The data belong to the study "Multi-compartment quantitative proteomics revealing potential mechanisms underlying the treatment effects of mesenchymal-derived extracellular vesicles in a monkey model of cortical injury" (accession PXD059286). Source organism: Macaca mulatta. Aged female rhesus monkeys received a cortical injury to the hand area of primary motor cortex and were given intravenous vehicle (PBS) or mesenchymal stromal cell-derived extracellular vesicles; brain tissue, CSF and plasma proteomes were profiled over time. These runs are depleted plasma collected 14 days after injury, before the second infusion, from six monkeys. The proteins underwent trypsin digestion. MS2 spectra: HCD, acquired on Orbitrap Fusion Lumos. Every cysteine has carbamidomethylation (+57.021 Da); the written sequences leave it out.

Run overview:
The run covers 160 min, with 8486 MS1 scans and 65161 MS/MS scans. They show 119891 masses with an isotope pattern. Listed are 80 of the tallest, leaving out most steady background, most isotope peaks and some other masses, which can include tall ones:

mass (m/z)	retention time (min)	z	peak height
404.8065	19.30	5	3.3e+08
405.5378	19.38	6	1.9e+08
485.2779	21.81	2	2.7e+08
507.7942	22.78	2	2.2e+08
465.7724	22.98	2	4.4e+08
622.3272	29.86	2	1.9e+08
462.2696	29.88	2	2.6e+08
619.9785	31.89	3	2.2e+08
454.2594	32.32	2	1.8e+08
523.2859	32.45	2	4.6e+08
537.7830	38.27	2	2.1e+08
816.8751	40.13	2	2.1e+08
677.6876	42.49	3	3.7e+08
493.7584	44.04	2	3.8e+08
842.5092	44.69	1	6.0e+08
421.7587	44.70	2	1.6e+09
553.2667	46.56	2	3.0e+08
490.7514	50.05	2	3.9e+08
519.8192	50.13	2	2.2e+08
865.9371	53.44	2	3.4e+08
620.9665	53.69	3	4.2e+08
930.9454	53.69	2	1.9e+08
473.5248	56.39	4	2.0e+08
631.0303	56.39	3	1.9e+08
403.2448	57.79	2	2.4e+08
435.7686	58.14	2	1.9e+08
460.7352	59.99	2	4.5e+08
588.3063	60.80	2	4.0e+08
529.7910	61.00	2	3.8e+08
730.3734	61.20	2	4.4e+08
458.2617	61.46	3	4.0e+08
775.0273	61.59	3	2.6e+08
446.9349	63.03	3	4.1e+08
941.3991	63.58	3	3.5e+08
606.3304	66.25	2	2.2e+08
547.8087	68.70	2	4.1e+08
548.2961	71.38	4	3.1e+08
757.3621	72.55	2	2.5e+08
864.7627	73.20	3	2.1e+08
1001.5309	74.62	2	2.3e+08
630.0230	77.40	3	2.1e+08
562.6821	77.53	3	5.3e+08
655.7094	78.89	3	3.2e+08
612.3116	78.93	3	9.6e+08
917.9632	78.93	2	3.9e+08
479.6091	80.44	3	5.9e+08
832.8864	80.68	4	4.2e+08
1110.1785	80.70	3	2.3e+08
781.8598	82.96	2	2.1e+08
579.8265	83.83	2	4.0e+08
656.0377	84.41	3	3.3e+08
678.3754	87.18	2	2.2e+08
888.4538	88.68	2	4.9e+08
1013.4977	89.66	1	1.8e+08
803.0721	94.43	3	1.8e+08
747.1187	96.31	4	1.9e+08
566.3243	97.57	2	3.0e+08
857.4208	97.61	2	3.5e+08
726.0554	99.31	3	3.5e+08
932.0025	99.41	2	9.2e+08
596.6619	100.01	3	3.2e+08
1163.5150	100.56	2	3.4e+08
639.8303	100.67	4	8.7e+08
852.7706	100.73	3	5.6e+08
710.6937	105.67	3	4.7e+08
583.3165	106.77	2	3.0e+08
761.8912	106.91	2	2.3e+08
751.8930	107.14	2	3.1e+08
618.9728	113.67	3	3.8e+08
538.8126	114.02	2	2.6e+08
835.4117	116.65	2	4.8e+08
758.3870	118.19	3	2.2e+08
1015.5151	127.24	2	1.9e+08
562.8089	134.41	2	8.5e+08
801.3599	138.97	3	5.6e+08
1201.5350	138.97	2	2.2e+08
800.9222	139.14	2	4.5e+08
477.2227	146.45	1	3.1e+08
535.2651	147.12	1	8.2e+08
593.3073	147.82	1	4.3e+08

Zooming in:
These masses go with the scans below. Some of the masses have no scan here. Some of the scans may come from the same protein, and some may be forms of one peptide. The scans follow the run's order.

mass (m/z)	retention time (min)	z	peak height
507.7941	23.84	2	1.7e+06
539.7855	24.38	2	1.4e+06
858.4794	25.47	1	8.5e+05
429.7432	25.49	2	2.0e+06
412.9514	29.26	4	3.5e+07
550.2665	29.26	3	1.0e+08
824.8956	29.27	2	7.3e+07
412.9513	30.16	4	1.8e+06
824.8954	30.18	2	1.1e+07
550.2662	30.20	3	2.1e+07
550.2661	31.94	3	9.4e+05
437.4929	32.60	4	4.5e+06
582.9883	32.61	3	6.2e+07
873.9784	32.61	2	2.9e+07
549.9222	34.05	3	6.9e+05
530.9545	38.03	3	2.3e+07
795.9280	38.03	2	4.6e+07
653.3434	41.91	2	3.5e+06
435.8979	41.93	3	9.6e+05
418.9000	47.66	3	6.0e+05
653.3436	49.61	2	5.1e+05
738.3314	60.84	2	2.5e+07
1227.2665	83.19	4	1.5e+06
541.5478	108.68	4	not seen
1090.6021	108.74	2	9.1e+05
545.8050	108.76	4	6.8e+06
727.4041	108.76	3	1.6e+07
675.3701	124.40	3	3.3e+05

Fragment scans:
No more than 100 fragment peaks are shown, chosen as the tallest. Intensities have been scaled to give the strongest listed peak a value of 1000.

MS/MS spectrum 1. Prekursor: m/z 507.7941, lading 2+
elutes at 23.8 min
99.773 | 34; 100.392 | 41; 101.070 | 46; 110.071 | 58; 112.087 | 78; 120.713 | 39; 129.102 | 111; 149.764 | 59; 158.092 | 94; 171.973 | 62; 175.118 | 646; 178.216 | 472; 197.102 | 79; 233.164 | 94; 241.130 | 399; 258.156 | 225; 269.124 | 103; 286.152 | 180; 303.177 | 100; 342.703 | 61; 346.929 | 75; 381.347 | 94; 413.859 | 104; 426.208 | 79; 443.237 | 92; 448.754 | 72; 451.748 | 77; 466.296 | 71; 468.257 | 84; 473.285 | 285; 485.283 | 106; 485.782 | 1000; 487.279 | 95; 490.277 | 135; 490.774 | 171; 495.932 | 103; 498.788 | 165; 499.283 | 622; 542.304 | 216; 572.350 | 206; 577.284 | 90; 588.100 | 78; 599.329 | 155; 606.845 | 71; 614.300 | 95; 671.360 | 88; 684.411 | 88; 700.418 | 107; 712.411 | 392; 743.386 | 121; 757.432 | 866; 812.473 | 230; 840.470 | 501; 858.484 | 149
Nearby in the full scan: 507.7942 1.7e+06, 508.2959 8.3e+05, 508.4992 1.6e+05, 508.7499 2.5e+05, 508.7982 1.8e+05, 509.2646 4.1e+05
ID: TRGQVGLQR
Probability: 99%
Marked peaks: 101.07 -> Imm-Q, 112.09 -> Imm-R-NH3, 158.09 -> y1-NH3, 175.12 -> y1, 241.13 -> b2-NH3, 258.16 -> b2, 286.15 -> y2-NH3, 303.18 -> y2, 426.21 -> b4-NH3, 443.24 -> b4, 448.75 -> y8-NH3^2, 473.29 -> y4, 498.79 -> precursor-H2O^2, 499.28 -> precursor-NH3^2, 542.30 -> b5, 572.35 -> y5, 599.33 -> b6, 684.41 -> a7, 700.42 -> y6, 712.41 -> b7, 757.43 -> y7, 812.47 -> a8, 840.47 -> b8

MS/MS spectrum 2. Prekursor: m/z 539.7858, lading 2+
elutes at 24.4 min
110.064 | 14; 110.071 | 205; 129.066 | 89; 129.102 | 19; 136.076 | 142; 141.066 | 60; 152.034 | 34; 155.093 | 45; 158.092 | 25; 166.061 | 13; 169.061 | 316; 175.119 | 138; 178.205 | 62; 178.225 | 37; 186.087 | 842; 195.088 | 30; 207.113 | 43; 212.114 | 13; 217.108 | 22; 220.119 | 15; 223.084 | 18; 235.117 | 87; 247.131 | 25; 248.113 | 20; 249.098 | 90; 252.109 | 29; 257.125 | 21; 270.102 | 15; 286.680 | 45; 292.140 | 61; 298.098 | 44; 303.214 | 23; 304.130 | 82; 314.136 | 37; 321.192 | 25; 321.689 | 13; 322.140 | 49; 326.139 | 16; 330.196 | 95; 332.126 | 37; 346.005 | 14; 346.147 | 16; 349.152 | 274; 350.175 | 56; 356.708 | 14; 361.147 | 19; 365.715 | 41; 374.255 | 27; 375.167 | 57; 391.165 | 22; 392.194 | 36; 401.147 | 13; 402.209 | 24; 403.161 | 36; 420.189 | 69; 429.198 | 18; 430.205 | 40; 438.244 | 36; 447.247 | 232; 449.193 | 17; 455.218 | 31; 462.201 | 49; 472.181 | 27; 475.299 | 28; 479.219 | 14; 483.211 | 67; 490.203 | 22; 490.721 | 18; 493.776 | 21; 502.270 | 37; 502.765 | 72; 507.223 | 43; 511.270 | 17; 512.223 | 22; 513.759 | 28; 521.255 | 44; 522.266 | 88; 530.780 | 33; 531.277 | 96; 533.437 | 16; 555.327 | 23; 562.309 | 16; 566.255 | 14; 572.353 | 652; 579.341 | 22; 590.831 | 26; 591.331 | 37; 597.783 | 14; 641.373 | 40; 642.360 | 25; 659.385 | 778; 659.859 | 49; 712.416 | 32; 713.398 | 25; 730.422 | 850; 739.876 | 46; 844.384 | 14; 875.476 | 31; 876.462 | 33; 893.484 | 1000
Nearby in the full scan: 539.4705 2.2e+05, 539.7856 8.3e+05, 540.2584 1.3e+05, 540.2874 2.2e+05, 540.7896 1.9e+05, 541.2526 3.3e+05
ID: GQYASPTAKR
Probability: 99%
Marked peaks: 136.08 -> Imm-Y, 158.09 -> a2, 169.06 -> b2-NH3, 175.12 -> y1, 186.09 -> b2, 286.68 -> y5^2, 303.21 -> y2, 304.13 -> internal YAS-H2O, 321.19 -> y6-H2O^2, 322.14 -> internal YAS, 330.20 -> y6^2, 332.13 -> b3-NH3, 349.15 -> b3, 356.71 -> y7-H2O^2, 365.72 -> y7^2, 374.26 -> y3, 392.19 -> a4, 403.16 -> b4-NH3, 420.19 -> b4, 438.24 -> y8-H2O^2, 447.25 -> y8^2, 475.30 -> y4, 502.27 -> y9-H2O^2, 502.77 -> y9-NH3^2, 507.22 -> b5, 530.78 -> precursor-H2O^2, 531.28 -> precursor-NH3^2, 555.33 -> y5-NH3, 572.35 -> y5, 641.37 -> y6-H2O, 642.36 -> y6-NH3, 659.39 -> y6, 712.42 -> y7-H2O, 713.40 -> y7-NH3, 730.42 -> y7, 875.48 -> y8-H2O, 876.46 -> y8-NH3, 893.48 -> y8

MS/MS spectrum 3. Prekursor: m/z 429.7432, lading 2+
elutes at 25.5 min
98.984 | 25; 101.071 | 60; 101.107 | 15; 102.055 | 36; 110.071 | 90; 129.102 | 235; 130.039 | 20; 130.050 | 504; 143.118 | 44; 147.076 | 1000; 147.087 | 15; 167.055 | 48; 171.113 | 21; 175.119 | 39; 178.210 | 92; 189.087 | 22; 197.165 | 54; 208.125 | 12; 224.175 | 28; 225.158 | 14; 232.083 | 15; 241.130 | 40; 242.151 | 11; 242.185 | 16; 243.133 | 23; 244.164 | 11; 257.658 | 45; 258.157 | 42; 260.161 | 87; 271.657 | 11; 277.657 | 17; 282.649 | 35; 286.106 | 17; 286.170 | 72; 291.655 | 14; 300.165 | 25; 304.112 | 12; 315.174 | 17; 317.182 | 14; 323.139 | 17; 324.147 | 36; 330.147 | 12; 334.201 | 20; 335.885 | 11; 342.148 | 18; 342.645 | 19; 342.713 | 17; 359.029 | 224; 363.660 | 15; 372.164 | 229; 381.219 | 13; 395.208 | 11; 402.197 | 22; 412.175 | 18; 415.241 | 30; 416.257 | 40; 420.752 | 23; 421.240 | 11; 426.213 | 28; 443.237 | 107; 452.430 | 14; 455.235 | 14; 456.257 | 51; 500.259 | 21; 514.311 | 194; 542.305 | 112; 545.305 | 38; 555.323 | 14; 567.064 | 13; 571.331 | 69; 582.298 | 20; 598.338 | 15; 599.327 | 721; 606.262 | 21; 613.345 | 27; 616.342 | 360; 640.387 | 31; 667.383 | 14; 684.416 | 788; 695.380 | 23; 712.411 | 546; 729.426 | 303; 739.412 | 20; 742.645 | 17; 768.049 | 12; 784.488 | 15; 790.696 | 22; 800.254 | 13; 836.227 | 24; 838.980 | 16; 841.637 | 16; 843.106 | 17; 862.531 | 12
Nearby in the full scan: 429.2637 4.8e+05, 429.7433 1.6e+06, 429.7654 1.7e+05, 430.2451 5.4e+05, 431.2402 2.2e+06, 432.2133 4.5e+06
Against scan 1, this peptide measures about 156.10 Da lighter. Shared peaks include scan 1's b2, b4, b5, b6 and b7. Moved by the same mass: that scan's y2 to 147.08 (y1 here), y4 to 317.18 (y3 here).
ID: TRGQVGLQ
Probability: 98%
Marked peaks: 101.07 -> Imm-Q, 130.05 -> y1-NH3, 143.12 -> internal GL-CO, 147.08 -> y1, 171.11 -> internal GL, 241.13 -> b2-NH3, 242.15 -> y2-H2O, 243.13 -> y2-NH3, 258.16 -> b2, 260.16 -> y2, 271.66 -> b5^2, 291.66 -> b6-NH3^2, 300.17 -> b6^2, 315.17 -> b3, 317.18 -> y3, 415.24 -> a4, 426.21 -> b4-NH3, 443.24 -> b4, 514.31 -> a5, 542.31 -> b5, 571.33 -> a6, 582.30 -> b6-NH3, 599.33 -> b6, 684.42 -> a7, 695.38 -> b7-NH3, 712.41 -> b7

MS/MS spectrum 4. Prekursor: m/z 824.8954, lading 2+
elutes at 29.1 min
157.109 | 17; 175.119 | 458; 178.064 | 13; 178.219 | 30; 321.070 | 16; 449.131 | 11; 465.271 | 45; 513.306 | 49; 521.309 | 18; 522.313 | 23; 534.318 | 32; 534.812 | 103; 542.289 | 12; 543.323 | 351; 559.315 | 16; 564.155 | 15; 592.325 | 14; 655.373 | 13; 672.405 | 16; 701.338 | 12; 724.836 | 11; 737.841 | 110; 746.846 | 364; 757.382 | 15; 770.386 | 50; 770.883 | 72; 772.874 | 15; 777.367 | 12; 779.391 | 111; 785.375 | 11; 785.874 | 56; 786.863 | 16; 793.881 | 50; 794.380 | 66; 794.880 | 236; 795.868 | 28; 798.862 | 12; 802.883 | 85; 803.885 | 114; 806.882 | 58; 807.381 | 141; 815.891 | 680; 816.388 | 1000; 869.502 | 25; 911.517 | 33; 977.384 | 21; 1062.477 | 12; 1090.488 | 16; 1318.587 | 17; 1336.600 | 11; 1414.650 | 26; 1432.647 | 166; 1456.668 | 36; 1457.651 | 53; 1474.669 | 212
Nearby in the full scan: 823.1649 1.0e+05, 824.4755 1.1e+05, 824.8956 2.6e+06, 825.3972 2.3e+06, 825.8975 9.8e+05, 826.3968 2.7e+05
ID: CCQDGVTRLPMRR
Probability: 99%
Marked peaks: 157.11 -> y1-H2O, 175.12 -> y1, 321.07 -> b2, 449.13 -> b3, 465.27 -> y7^2, 534.32 -> y9-H2O^2, 534.81 -> y9-NH3^2, 542.29 -> y4-NH3, 543.32 -> y9^2, 559.32 -> y4, 564.16 -> b4, 592.33 -> y10-NH3^2, 655.37 -> y5-NH3, 672.41 -> y5, 737.84 -> b12^2, 815.89 -> precursor-H2O^2, 816.39 -> precursor-NH3^2, 977.38 -> b8, 1062.48 -> a9, 1090.49 -> b9, 1318.59 -> b11, 1456.67 -> b12-H2O, 1457.65 -> b12-NH3, 1474.67 -> b12

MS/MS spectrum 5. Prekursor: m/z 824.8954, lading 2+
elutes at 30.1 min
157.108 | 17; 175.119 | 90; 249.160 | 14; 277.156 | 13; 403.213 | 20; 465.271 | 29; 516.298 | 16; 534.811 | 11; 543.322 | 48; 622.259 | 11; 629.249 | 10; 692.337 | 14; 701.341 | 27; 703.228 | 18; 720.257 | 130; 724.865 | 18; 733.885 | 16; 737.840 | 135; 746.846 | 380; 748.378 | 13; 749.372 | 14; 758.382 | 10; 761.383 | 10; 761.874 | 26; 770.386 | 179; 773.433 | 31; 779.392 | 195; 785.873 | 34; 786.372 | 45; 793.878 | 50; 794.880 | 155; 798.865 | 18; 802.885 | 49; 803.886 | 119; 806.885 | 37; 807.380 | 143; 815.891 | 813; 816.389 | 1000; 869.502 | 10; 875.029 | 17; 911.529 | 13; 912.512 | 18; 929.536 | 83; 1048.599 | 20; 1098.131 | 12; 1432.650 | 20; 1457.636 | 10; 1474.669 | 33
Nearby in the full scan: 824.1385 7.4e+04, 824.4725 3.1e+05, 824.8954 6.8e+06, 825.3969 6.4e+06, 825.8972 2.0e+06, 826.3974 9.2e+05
ID: RCCQDGVTRLPMR
Probability: 99%
Marked peaks: 157.11 -> y1-H2O, 175.12 -> y1, 403.21 -> y3, 465.27 -> y8^2, 516.30 -> y4, 703.23 -> b5-NH3, 720.26 -> b5, 737.84 -> b12^2, 746.85 -> y12^2, 815.89 -> precursor-H2O^2, 816.39 -> precursor-NH3^2, 911.53 -> y8-H2O, 912.51 -> y8-NH3, 929.54 -> y8, 1457.64 -> b12-NH3, 1474.67 -> b12

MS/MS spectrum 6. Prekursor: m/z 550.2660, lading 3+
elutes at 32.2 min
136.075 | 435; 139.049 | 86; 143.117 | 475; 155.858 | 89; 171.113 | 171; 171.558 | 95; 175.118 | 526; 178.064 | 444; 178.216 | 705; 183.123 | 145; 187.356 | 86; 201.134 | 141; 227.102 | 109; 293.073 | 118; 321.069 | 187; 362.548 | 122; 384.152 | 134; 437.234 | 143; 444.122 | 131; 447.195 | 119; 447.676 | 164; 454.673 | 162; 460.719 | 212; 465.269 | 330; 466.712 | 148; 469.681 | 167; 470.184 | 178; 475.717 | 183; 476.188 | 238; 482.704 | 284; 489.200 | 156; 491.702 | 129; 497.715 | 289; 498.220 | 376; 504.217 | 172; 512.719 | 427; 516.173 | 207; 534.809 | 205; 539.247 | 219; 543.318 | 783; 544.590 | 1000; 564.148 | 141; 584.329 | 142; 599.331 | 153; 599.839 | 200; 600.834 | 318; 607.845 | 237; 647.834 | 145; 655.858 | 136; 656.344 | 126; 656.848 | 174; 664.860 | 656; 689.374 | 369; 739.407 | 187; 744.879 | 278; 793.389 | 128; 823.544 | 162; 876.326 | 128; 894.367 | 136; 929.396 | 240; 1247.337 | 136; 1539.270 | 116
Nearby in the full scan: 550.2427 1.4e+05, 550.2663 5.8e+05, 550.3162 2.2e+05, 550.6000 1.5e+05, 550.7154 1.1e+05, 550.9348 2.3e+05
The same neutral mass as scan 4, at another charge, but 3 min later. The peaks in common include that scan's b2, b4, y1, y7^2 and y9^2.
ID: CCQDGVTRLPMRR
Probability: 99%
Marked peaks: 175.12 -> y1, 293.07 -> a2, 321.07 -> b2, 465.27 -> y7^2, 489.20 -> b8^2, 534.81 -> y9-NH3^2, 543.32 -> y9^2, 544.59 -> precursor-NH3^3, 564.15 -> b4, 600.83 -> y10^2, 655.86 -> y11-H2O^2, 656.34 -> y11-NH3^2, 656.85 -> y11-NH3^2+i, 664.86 -> y11^2, 744.88 -> y12^2

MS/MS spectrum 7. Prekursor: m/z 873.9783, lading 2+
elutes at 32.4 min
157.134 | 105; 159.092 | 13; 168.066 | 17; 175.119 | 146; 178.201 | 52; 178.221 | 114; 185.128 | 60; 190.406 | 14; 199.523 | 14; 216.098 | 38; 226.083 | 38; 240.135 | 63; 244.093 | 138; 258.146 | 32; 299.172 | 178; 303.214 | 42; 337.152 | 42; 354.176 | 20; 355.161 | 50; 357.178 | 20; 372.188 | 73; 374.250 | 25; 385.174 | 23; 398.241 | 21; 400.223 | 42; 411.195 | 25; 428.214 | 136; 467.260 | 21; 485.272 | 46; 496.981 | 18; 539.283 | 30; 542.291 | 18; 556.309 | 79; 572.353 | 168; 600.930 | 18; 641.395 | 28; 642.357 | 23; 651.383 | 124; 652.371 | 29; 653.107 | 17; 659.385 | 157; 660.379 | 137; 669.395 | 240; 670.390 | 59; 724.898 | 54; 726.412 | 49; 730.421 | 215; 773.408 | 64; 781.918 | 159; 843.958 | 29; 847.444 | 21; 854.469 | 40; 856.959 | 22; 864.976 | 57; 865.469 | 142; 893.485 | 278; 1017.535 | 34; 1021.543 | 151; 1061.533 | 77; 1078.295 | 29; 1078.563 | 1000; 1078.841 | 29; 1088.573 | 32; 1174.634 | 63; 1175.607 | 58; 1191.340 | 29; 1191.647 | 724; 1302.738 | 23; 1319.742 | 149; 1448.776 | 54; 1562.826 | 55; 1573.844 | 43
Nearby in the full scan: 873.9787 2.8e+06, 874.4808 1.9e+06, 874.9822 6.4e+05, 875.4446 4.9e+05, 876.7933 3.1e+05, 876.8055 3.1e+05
Compared with scan 2, this peptide measures about 668.38 Da heavier. Recurring here: scan 2's y1, y2, y3, y5, y6, y7 and y8. Moved by the same mass: that scan's b2 to 854.47 (b8 here), b3 to 1017.54 (b9 here), b4 to 1088.57 (b10 here), b5 to 1175.61 (b11 here).
ID: AINEKLGQYASPTAKR
Probability: 99%
Marked peaks: 157.13 -> a2, 175.12 -> y1, 185.13 -> b2, 216.10 -> internal NE-CO, 226.08 -> internal NE-H2O, 240.14 -> internal EK-H2O, 244.09 -> internal NE, 258.15 -> internal EK, 299.17 -> b3, 303.21 -> y2, 354.18 -> internal NEK-H2O, 357.18 -> internal INE, 372.19 -> internal NEK, 374.25 -> y3, 398.24 -> internal PTAK, 428.21 -> b4, 485.27 -> internal INEK, 539.28 -> b5-NH3, 556.31 -> b5, 572.35 -> y5, 641.40 -> a6, 642.36 -> y6-NH3, 651.38 -> b6-H2O, 652.37 -> b6-NH3, 659.39 -> y6, 660.38 -> y12^2, 669.40 -> b6, 724.90 -> y13^2, 726.41 -> b7, 730.42 -> y7, 773.41 -> y14-NH3^2, 781.92 -> y14^2, 854.47 -> b8, 864.98 -> precursor-H2O^2, 865.47 -> precursor-NH3^2, 893.49 -> y8, 1017.54 -> b9, 1021.54 -> y9, 1061.53 -> y10-NH3, 1078.56 -> y10, 1088.57 -> b10, 1175.61 -> b11, 1191.65 -> y11, 1319.74 -> y12, 1448.78 -> y13, 1562.83 -> y14

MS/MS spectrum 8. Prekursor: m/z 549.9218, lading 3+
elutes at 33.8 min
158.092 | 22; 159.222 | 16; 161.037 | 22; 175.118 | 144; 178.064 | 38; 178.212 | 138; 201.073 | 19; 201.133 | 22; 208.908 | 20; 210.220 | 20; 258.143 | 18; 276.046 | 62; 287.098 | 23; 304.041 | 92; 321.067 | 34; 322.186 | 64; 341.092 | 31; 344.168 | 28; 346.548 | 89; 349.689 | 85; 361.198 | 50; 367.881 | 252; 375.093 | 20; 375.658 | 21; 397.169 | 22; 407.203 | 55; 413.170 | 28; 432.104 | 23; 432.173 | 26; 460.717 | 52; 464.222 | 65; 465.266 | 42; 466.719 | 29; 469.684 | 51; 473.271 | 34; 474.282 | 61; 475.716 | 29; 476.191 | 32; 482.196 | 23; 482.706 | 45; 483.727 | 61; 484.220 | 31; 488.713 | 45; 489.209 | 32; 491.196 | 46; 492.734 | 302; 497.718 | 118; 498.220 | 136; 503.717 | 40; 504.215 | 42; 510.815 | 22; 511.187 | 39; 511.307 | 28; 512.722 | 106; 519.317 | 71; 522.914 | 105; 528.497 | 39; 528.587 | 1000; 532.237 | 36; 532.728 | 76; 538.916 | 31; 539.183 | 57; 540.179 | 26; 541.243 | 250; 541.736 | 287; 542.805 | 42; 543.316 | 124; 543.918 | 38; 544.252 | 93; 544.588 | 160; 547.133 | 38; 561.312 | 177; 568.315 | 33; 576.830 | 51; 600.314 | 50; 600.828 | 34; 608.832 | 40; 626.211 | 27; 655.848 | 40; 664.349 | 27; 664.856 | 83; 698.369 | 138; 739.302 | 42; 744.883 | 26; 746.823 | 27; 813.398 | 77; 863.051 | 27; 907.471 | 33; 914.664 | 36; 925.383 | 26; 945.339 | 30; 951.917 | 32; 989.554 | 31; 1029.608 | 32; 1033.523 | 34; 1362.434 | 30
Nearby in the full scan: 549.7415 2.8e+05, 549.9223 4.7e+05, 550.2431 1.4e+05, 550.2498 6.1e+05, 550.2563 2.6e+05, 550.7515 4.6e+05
ID: not identified

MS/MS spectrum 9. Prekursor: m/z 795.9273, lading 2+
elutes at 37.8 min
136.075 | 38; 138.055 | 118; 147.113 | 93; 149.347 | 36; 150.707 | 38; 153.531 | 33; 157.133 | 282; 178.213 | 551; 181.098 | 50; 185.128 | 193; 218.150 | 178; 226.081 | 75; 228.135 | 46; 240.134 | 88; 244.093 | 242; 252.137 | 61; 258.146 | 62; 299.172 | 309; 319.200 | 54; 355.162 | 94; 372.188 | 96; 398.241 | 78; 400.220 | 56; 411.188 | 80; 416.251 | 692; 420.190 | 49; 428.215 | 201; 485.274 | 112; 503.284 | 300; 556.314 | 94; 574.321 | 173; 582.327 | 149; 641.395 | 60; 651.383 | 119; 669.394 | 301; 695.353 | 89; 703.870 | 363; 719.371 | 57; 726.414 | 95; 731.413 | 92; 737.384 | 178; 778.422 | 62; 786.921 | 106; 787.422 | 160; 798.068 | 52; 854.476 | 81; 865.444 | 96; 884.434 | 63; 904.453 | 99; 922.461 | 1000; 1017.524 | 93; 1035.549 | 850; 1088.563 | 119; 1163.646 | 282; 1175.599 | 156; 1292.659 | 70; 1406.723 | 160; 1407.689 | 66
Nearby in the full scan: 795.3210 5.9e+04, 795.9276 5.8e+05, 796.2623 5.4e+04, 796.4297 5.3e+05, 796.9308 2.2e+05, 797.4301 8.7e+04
Against scan 7, the neutral mass is about 156.10 Da lighter. The peaks in common include scan 7's b4, b5, b6, b7, b8, b9, b10 and b11. Shifted by that mass: scan 7's y2 to 147.11 (y1 here), y3 to 218.15 (y2 here), y5 to 416.25 (y4 here), y6 to 503.28 (y5 here), y7 to 574.32 (y6 here).
ID: AINEKLGQYASPTAK
Probability: 99%
Marked peaks: 136.08 -> Imm-Y, 147.11 -> y1, 157.13 -> a2, 185.13 -> b2, 218.15 -> y2, 226.08 -> internal NE-H2O, 228.14 -> internal IN, 240.13 -> internal EK-H2O, 244.09 -> internal NE, 258.15 -> internal EK, 299.17 -> b3, 319.20 -> y3, 372.19 -> internal NEK, 398.24 -> y4-H2O, 400.22 -> a4, 411.19 -> b4-NH3, 416.25 -> y4, 420.19 -> internal GQYA, 428.22 -> b4, 485.27 -> y5-H2O, 503.28 -> y5, 556.31 -> b5, 574.32 -> y6, 582.33 -> y11^2, 641.40 -> a6, 651.38 -> b6-H2O, 669.39 -> b6, 695.35 -> y13-NH3^2, 703.87 -> y13^2, 719.37 -> y7-H2O, 726.41 -> b7, 737.38 -> y7, 786.92 -> precursor-H2O^2, 787.42 -> precursor-NH3^2, 854.48 -> b8, 865.44 -> y8, 904.45 -> y9-H2O, 922.46 -> y9, 1017.52 -> b9, 1035.55 -> y10, 1088.56 -> b10, 1163.65 -> y11, 1175.60 -> b11, 1406.72 -> y13

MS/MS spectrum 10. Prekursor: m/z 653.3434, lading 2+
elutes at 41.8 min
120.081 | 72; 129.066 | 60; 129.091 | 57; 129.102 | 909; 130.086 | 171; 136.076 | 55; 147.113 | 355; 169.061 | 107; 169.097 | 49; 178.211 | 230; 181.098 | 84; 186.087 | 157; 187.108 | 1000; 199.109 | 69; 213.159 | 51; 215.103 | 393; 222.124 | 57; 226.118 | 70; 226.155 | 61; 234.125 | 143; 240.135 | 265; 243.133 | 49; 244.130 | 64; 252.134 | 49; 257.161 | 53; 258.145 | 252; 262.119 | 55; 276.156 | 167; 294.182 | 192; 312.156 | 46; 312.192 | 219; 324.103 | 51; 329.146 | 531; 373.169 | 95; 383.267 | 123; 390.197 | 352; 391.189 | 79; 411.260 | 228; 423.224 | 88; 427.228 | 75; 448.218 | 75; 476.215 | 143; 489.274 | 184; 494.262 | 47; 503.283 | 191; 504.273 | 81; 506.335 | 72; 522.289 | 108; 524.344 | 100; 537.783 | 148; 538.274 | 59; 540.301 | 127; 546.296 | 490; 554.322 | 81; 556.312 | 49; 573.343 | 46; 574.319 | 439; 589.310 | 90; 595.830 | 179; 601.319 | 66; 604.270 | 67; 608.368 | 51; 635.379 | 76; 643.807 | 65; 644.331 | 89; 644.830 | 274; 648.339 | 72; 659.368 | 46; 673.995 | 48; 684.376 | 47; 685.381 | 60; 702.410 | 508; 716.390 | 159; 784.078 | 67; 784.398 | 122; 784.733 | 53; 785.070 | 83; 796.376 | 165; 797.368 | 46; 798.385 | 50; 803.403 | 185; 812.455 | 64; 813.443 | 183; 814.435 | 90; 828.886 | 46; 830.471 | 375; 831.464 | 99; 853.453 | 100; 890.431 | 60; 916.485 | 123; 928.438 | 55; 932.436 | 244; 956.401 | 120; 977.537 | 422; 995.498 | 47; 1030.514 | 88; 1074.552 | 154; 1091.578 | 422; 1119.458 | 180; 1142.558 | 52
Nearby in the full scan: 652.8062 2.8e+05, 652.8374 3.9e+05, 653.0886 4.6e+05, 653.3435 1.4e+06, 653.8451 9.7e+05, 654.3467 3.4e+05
ID: N[+0.9840]VNFQKAINEK
Probability: 99%
Marked peaks: 120.08 -> Imm-F, 129.10 -> y1-H2O, 130.09 -> y1-NH3, 147.11 -> y1, 187.11 -> a2, 215.10 -> b2, 234.13 -> internal NF-CO, 257.16 -> internal QK, 258.15 -> y2-H2O, 262.12 -> internal NF, 276.16 -> y2, 329.15 -> b3, 373.17 -> y3-NH3, 390.20 -> y3, 448.22 -> a4, 476.22 -> b4, 489.27 -> y8^2, 503.28 -> y4, 537.78 -> y9-NH3^2, 546.30 -> y9^2, 556.31 -> y5-H2O, 574.32 -> y5, 595.83 -> y10^2, 604.27 -> b5, 644.33 -> precursor-H2O^2, 644.83 -> precursor-NH3^2, 685.38 -> y6-NH3, 702.41 -> y6, 803.40 -> b7, 812.46 -> y7-H2O, 813.44 -> y7-NH3, 830.47 -> y7, 916.49 -> b8, 977.54 -> y8, 1074.55 -> y9-NH3, 1091.58 -> y9, 1142.56 -> b10-NH3

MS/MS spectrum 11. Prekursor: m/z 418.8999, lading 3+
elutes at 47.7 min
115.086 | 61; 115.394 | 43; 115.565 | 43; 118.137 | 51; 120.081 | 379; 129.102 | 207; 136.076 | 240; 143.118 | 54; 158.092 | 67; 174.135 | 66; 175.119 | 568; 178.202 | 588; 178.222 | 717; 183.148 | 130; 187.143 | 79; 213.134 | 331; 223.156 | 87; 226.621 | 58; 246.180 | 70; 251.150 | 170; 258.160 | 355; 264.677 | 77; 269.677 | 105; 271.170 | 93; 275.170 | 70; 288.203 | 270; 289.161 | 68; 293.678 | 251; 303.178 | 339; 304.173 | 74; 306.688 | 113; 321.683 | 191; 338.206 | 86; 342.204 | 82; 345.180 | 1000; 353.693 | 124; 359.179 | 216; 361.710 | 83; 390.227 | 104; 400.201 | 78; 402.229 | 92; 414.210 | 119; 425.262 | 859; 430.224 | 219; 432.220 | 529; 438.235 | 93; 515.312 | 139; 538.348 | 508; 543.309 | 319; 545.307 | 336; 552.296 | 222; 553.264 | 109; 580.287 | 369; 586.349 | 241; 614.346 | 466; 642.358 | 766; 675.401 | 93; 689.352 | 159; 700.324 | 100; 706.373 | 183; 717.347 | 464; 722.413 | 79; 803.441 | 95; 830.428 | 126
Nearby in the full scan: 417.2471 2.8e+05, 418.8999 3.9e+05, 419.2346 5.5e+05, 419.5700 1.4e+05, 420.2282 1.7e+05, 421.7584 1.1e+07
ID: FREFHLHLR
Probability: 99%
Marked peaks: 120.08 -> Imm-F, 158.09 -> y1-NH3, 175.12 -> y1, 213.13 -> y3^2, 269.68 -> y4^2, 288.20 -> y2, 304.17 -> b2, 338.21 -> y5^2, 359.18 -> b5^2, 425.26 -> y3, 538.35 -> y4, 545.31 -> y8-H2O^2, 552.30 -> a4, 580.29 -> b4, 675.40 -> y5, 689.35 -> a5, 700.32 -> b5-NH3, 717.35 -> b5, 830.43 -> b6

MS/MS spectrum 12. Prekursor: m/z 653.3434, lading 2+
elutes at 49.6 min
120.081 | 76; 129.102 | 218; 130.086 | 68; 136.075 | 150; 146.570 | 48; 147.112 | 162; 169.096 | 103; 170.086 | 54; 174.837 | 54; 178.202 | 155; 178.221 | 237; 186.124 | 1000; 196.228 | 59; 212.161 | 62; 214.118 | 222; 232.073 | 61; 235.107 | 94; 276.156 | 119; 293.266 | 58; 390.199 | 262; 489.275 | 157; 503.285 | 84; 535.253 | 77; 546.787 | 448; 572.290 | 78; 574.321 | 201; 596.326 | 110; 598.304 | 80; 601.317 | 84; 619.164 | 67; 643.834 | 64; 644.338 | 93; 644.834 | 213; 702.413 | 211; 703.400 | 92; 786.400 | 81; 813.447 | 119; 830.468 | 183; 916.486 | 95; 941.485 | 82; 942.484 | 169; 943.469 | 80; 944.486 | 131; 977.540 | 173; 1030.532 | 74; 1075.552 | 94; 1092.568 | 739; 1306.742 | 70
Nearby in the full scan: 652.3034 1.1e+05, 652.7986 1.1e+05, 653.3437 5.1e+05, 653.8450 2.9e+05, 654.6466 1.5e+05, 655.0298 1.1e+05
The same precursor as scan 10, but 8 min later. A modification may sit on another residue here, which would move the fragments between the two sites. Recurring here: scan 10's y2, y3, y4, y5, y6, y7, y8 and y8^2.
ID: NVN[+0.9840]FQKAINEK
Probability: 99%
Marked peaks: 120.08 -> Imm-F, 129.10 -> y1-H2O, 130.09 -> y1-NH3, 147.11 -> y1, 186.12 -> a2, 214.12 -> b2, 276.16 -> y2, 390.20 -> y3, 489.28 -> y8^2, 503.29 -> y4, 546.79 -> y9^2, 574.32 -> y5, 596.33 -> y10^2, 644.34 -> precursor-H2O^2, 644.83 -> precursor-NH3^2, 702.41 -> y6, 813.45 -> y7-NH3, 830.47 -> y7, 916.49 -> b8, 977.54 -> y8, 1030.53 -> b9, 1092.57 -> y9

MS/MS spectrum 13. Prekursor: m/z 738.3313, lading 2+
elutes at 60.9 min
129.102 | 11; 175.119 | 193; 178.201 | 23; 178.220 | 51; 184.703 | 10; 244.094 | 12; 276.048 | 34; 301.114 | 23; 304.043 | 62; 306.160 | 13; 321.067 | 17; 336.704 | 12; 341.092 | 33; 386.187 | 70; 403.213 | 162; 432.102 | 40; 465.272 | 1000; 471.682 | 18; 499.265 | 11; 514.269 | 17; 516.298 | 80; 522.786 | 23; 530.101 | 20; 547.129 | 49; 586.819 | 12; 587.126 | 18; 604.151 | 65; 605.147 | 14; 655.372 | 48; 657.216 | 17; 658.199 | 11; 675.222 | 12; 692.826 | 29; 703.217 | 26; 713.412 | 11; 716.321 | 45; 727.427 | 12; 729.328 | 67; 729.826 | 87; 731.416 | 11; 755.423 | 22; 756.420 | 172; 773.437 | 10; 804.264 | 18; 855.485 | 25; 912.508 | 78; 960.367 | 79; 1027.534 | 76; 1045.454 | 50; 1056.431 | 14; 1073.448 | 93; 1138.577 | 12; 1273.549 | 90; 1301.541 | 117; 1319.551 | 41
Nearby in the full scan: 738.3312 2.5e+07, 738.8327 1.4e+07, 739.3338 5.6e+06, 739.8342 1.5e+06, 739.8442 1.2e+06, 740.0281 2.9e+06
Against scan 4, the neutral mass is about 173.13 Da lighter. Shared peaks include scan 4's b2 and y1. Moved by the same mass: scan 4's b8 to 804.26 (b7 here), b12 to 1301.54 (b11 here).
ID: CCQ[-17.0265]DGVTRLPMR
Probability: 90%
Marked peaks: 175.12 -> y1, 306.16 -> y2, 321.07 -> b2, 386.19 -> y3-NH3, 403.21 -> y3, 432.10 -> b3, 465.27 -> y8^2, 471.68 -> b8-H2O^2, 499.27 -> y4-NH3, 514.27 -> y9-NH3^2, 516.30 -> y4, 522.79 -> y9^2, 530.10 -> b4-NH3, 547.13 -> b4, 587.13 -> b5-NH3, 604.15 -> b5, 655.37 -> y5-NH3, 675.22 -> a6, 703.22 -> b6, 729.33 -> precursor-H2O^2, 729.83 -> precursor-NH3^2, 756.42 -> y6-NH3, 804.26 -> b7, 855.49 -> y7-NH3, 912.51 -> y8-NH3, 960.37 -> b8, 1027.53 -> y9-NH3, 1045.45 -> a9, 1056.43 -> b9-NH3, 1073.45 -> b9, 1138.58 -> y10-NH3, 1273.55 -> a11, 1301.54 -> b11

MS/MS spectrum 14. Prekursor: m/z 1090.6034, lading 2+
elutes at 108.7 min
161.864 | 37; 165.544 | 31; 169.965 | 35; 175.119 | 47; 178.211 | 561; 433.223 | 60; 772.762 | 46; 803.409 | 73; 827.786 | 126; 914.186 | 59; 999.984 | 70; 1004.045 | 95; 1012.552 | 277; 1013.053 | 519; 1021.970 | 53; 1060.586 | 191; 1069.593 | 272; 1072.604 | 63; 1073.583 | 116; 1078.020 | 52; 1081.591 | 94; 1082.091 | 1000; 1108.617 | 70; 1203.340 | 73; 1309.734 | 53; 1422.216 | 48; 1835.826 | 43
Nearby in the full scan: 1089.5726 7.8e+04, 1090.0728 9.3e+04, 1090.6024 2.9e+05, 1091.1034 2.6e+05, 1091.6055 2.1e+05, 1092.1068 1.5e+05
ID: RFEQLELRPVLYNYLAR
Probability: 90%
Marked peaks: 175.12 -> y1, 433.22 -> b3, 803.41 -> b6, 1004.05 -> y16-NH3^2, 1012.55 -> y16^2, 1013.05 -> y16^2+i, 1072.60 -> b8, 1081.59 -> precursor-H2O^2, 1082.09 -> precursor-NH3^2, 1108.62 -> y9

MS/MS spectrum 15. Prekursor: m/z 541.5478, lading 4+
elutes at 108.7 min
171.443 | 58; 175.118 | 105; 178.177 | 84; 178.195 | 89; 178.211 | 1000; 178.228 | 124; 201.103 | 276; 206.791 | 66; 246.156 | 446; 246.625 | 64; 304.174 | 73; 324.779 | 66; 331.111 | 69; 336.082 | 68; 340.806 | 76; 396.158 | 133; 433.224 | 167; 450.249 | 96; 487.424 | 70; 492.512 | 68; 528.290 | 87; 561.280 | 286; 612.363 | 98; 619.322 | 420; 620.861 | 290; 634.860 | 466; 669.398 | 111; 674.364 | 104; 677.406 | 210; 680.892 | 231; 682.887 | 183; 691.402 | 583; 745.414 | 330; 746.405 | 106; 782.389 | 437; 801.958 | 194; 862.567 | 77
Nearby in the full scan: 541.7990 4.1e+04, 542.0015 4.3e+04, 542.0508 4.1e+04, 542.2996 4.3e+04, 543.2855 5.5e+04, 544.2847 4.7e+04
ID: RFEQLELRPVLYN[-17.0265]YLAR
Probability: 70%
Marked peaks: 175.12 -> y1, 246.16 -> y2, 304.17 -> b2, 433.22 -> b3, 528.29 -> b8-NH3^2, 561.28 -> b4, 619.32 -> y5, 634.86 -> b10^2, 674.36 -> b5, 680.89 -> y11^2, 682.89 -> b11-NH3^2, 691.40 -> b11^2, 745.41 -> y12^2, 782.39 -> y6, 801.96 -> y13^2

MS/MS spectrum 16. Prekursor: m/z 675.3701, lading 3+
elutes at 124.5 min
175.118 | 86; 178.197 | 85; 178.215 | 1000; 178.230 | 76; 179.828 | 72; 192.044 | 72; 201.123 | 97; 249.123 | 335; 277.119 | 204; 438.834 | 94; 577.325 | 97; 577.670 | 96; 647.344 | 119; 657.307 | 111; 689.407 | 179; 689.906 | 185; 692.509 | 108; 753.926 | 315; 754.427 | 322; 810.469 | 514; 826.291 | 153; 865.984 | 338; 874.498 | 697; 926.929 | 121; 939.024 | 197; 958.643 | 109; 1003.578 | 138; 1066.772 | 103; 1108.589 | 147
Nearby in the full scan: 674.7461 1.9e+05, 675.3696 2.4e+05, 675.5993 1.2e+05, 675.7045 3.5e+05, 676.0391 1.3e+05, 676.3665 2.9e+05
ID: FEQLELRPVLYNYLAR
Probability: 90%
Marked peaks: 175.12 -> y1, 249.12 -> a2, 277.12 -> b2, 689.41 -> y11^2, 689.91 -> y11^2+i, 753.93 -> y12^2, 754.43 -> y12^2+i, 810.47 -> y13^2, 865.98 -> y14-NH3^2, 874.50 -> y14^2, 939.02 -> y15^2

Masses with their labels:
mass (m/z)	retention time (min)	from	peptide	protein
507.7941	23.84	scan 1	TRGQVGLQR	C4B
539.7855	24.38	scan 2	GQYASPTAKR	C4B
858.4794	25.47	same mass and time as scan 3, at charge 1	TRGQVGLQ	C4B
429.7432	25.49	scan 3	TRGQVGLQ	C4B
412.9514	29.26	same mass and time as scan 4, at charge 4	CCQDGVTRLPMRR	C4B
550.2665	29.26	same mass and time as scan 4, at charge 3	CCQDGVTRLPMRR	C4B
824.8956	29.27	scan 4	CCQDGVTRLPMRR	C4B
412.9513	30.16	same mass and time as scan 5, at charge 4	RCCQDGVTRLPMR	C4B
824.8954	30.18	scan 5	RCCQDGVTRLPMR	C4B
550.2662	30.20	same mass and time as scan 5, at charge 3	RCCQDGVTRLPMR	C4B
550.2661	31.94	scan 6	CCQDGVTRLPMRR	C4B
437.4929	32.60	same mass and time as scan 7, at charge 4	AINEKLGQYASPTAKR	C4B
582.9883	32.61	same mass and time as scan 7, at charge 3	AINEKLGQYASPTAKR	C4B
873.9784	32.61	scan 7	AINEKLGQYASPTAKR	C4B
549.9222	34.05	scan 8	not assigned	-
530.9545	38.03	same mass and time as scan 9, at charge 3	AINEKLGQYASPTAK	C4B
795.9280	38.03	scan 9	AINEKLGQYASPTAK	C4B
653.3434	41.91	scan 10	N[+0.9840]VNFQKAINEK	C4B
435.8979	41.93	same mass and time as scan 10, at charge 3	N[+0.9840]VNFQKAINEK	C4B
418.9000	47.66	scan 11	FREFHLHLR	C4B
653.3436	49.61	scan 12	NVN[+0.9840]FQKAINEK	C4B
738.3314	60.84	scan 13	CCQ[-17.0265]DGVTRLPMR	C4B
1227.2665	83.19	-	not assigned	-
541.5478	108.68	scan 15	RFEQLELRPVLYN[-17.0265]YLAR (uncertain)	C4B, if the peptide is right
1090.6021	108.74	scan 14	RFEQLELRPVLYNYLAR	C4B
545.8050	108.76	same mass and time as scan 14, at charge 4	RFEQLELRPVLYNYLAR	C4B
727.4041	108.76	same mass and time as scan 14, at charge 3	RFEQLELRPVLYNYLAR	C4B
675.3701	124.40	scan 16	FEQLELRPVLYNYLAR	C4B

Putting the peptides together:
- Scans 1, 2, 3, 4, 5, 6, 7, 9, 10, 11, 12, 13, 14 and 16: 12 peptides of Complement C4-B preproprotein (C4B, H9YW54). These scans cover residues 680-714, 748-756, 830-838 and 845-861 of its 1744 residues. Scan 15 may belong here too.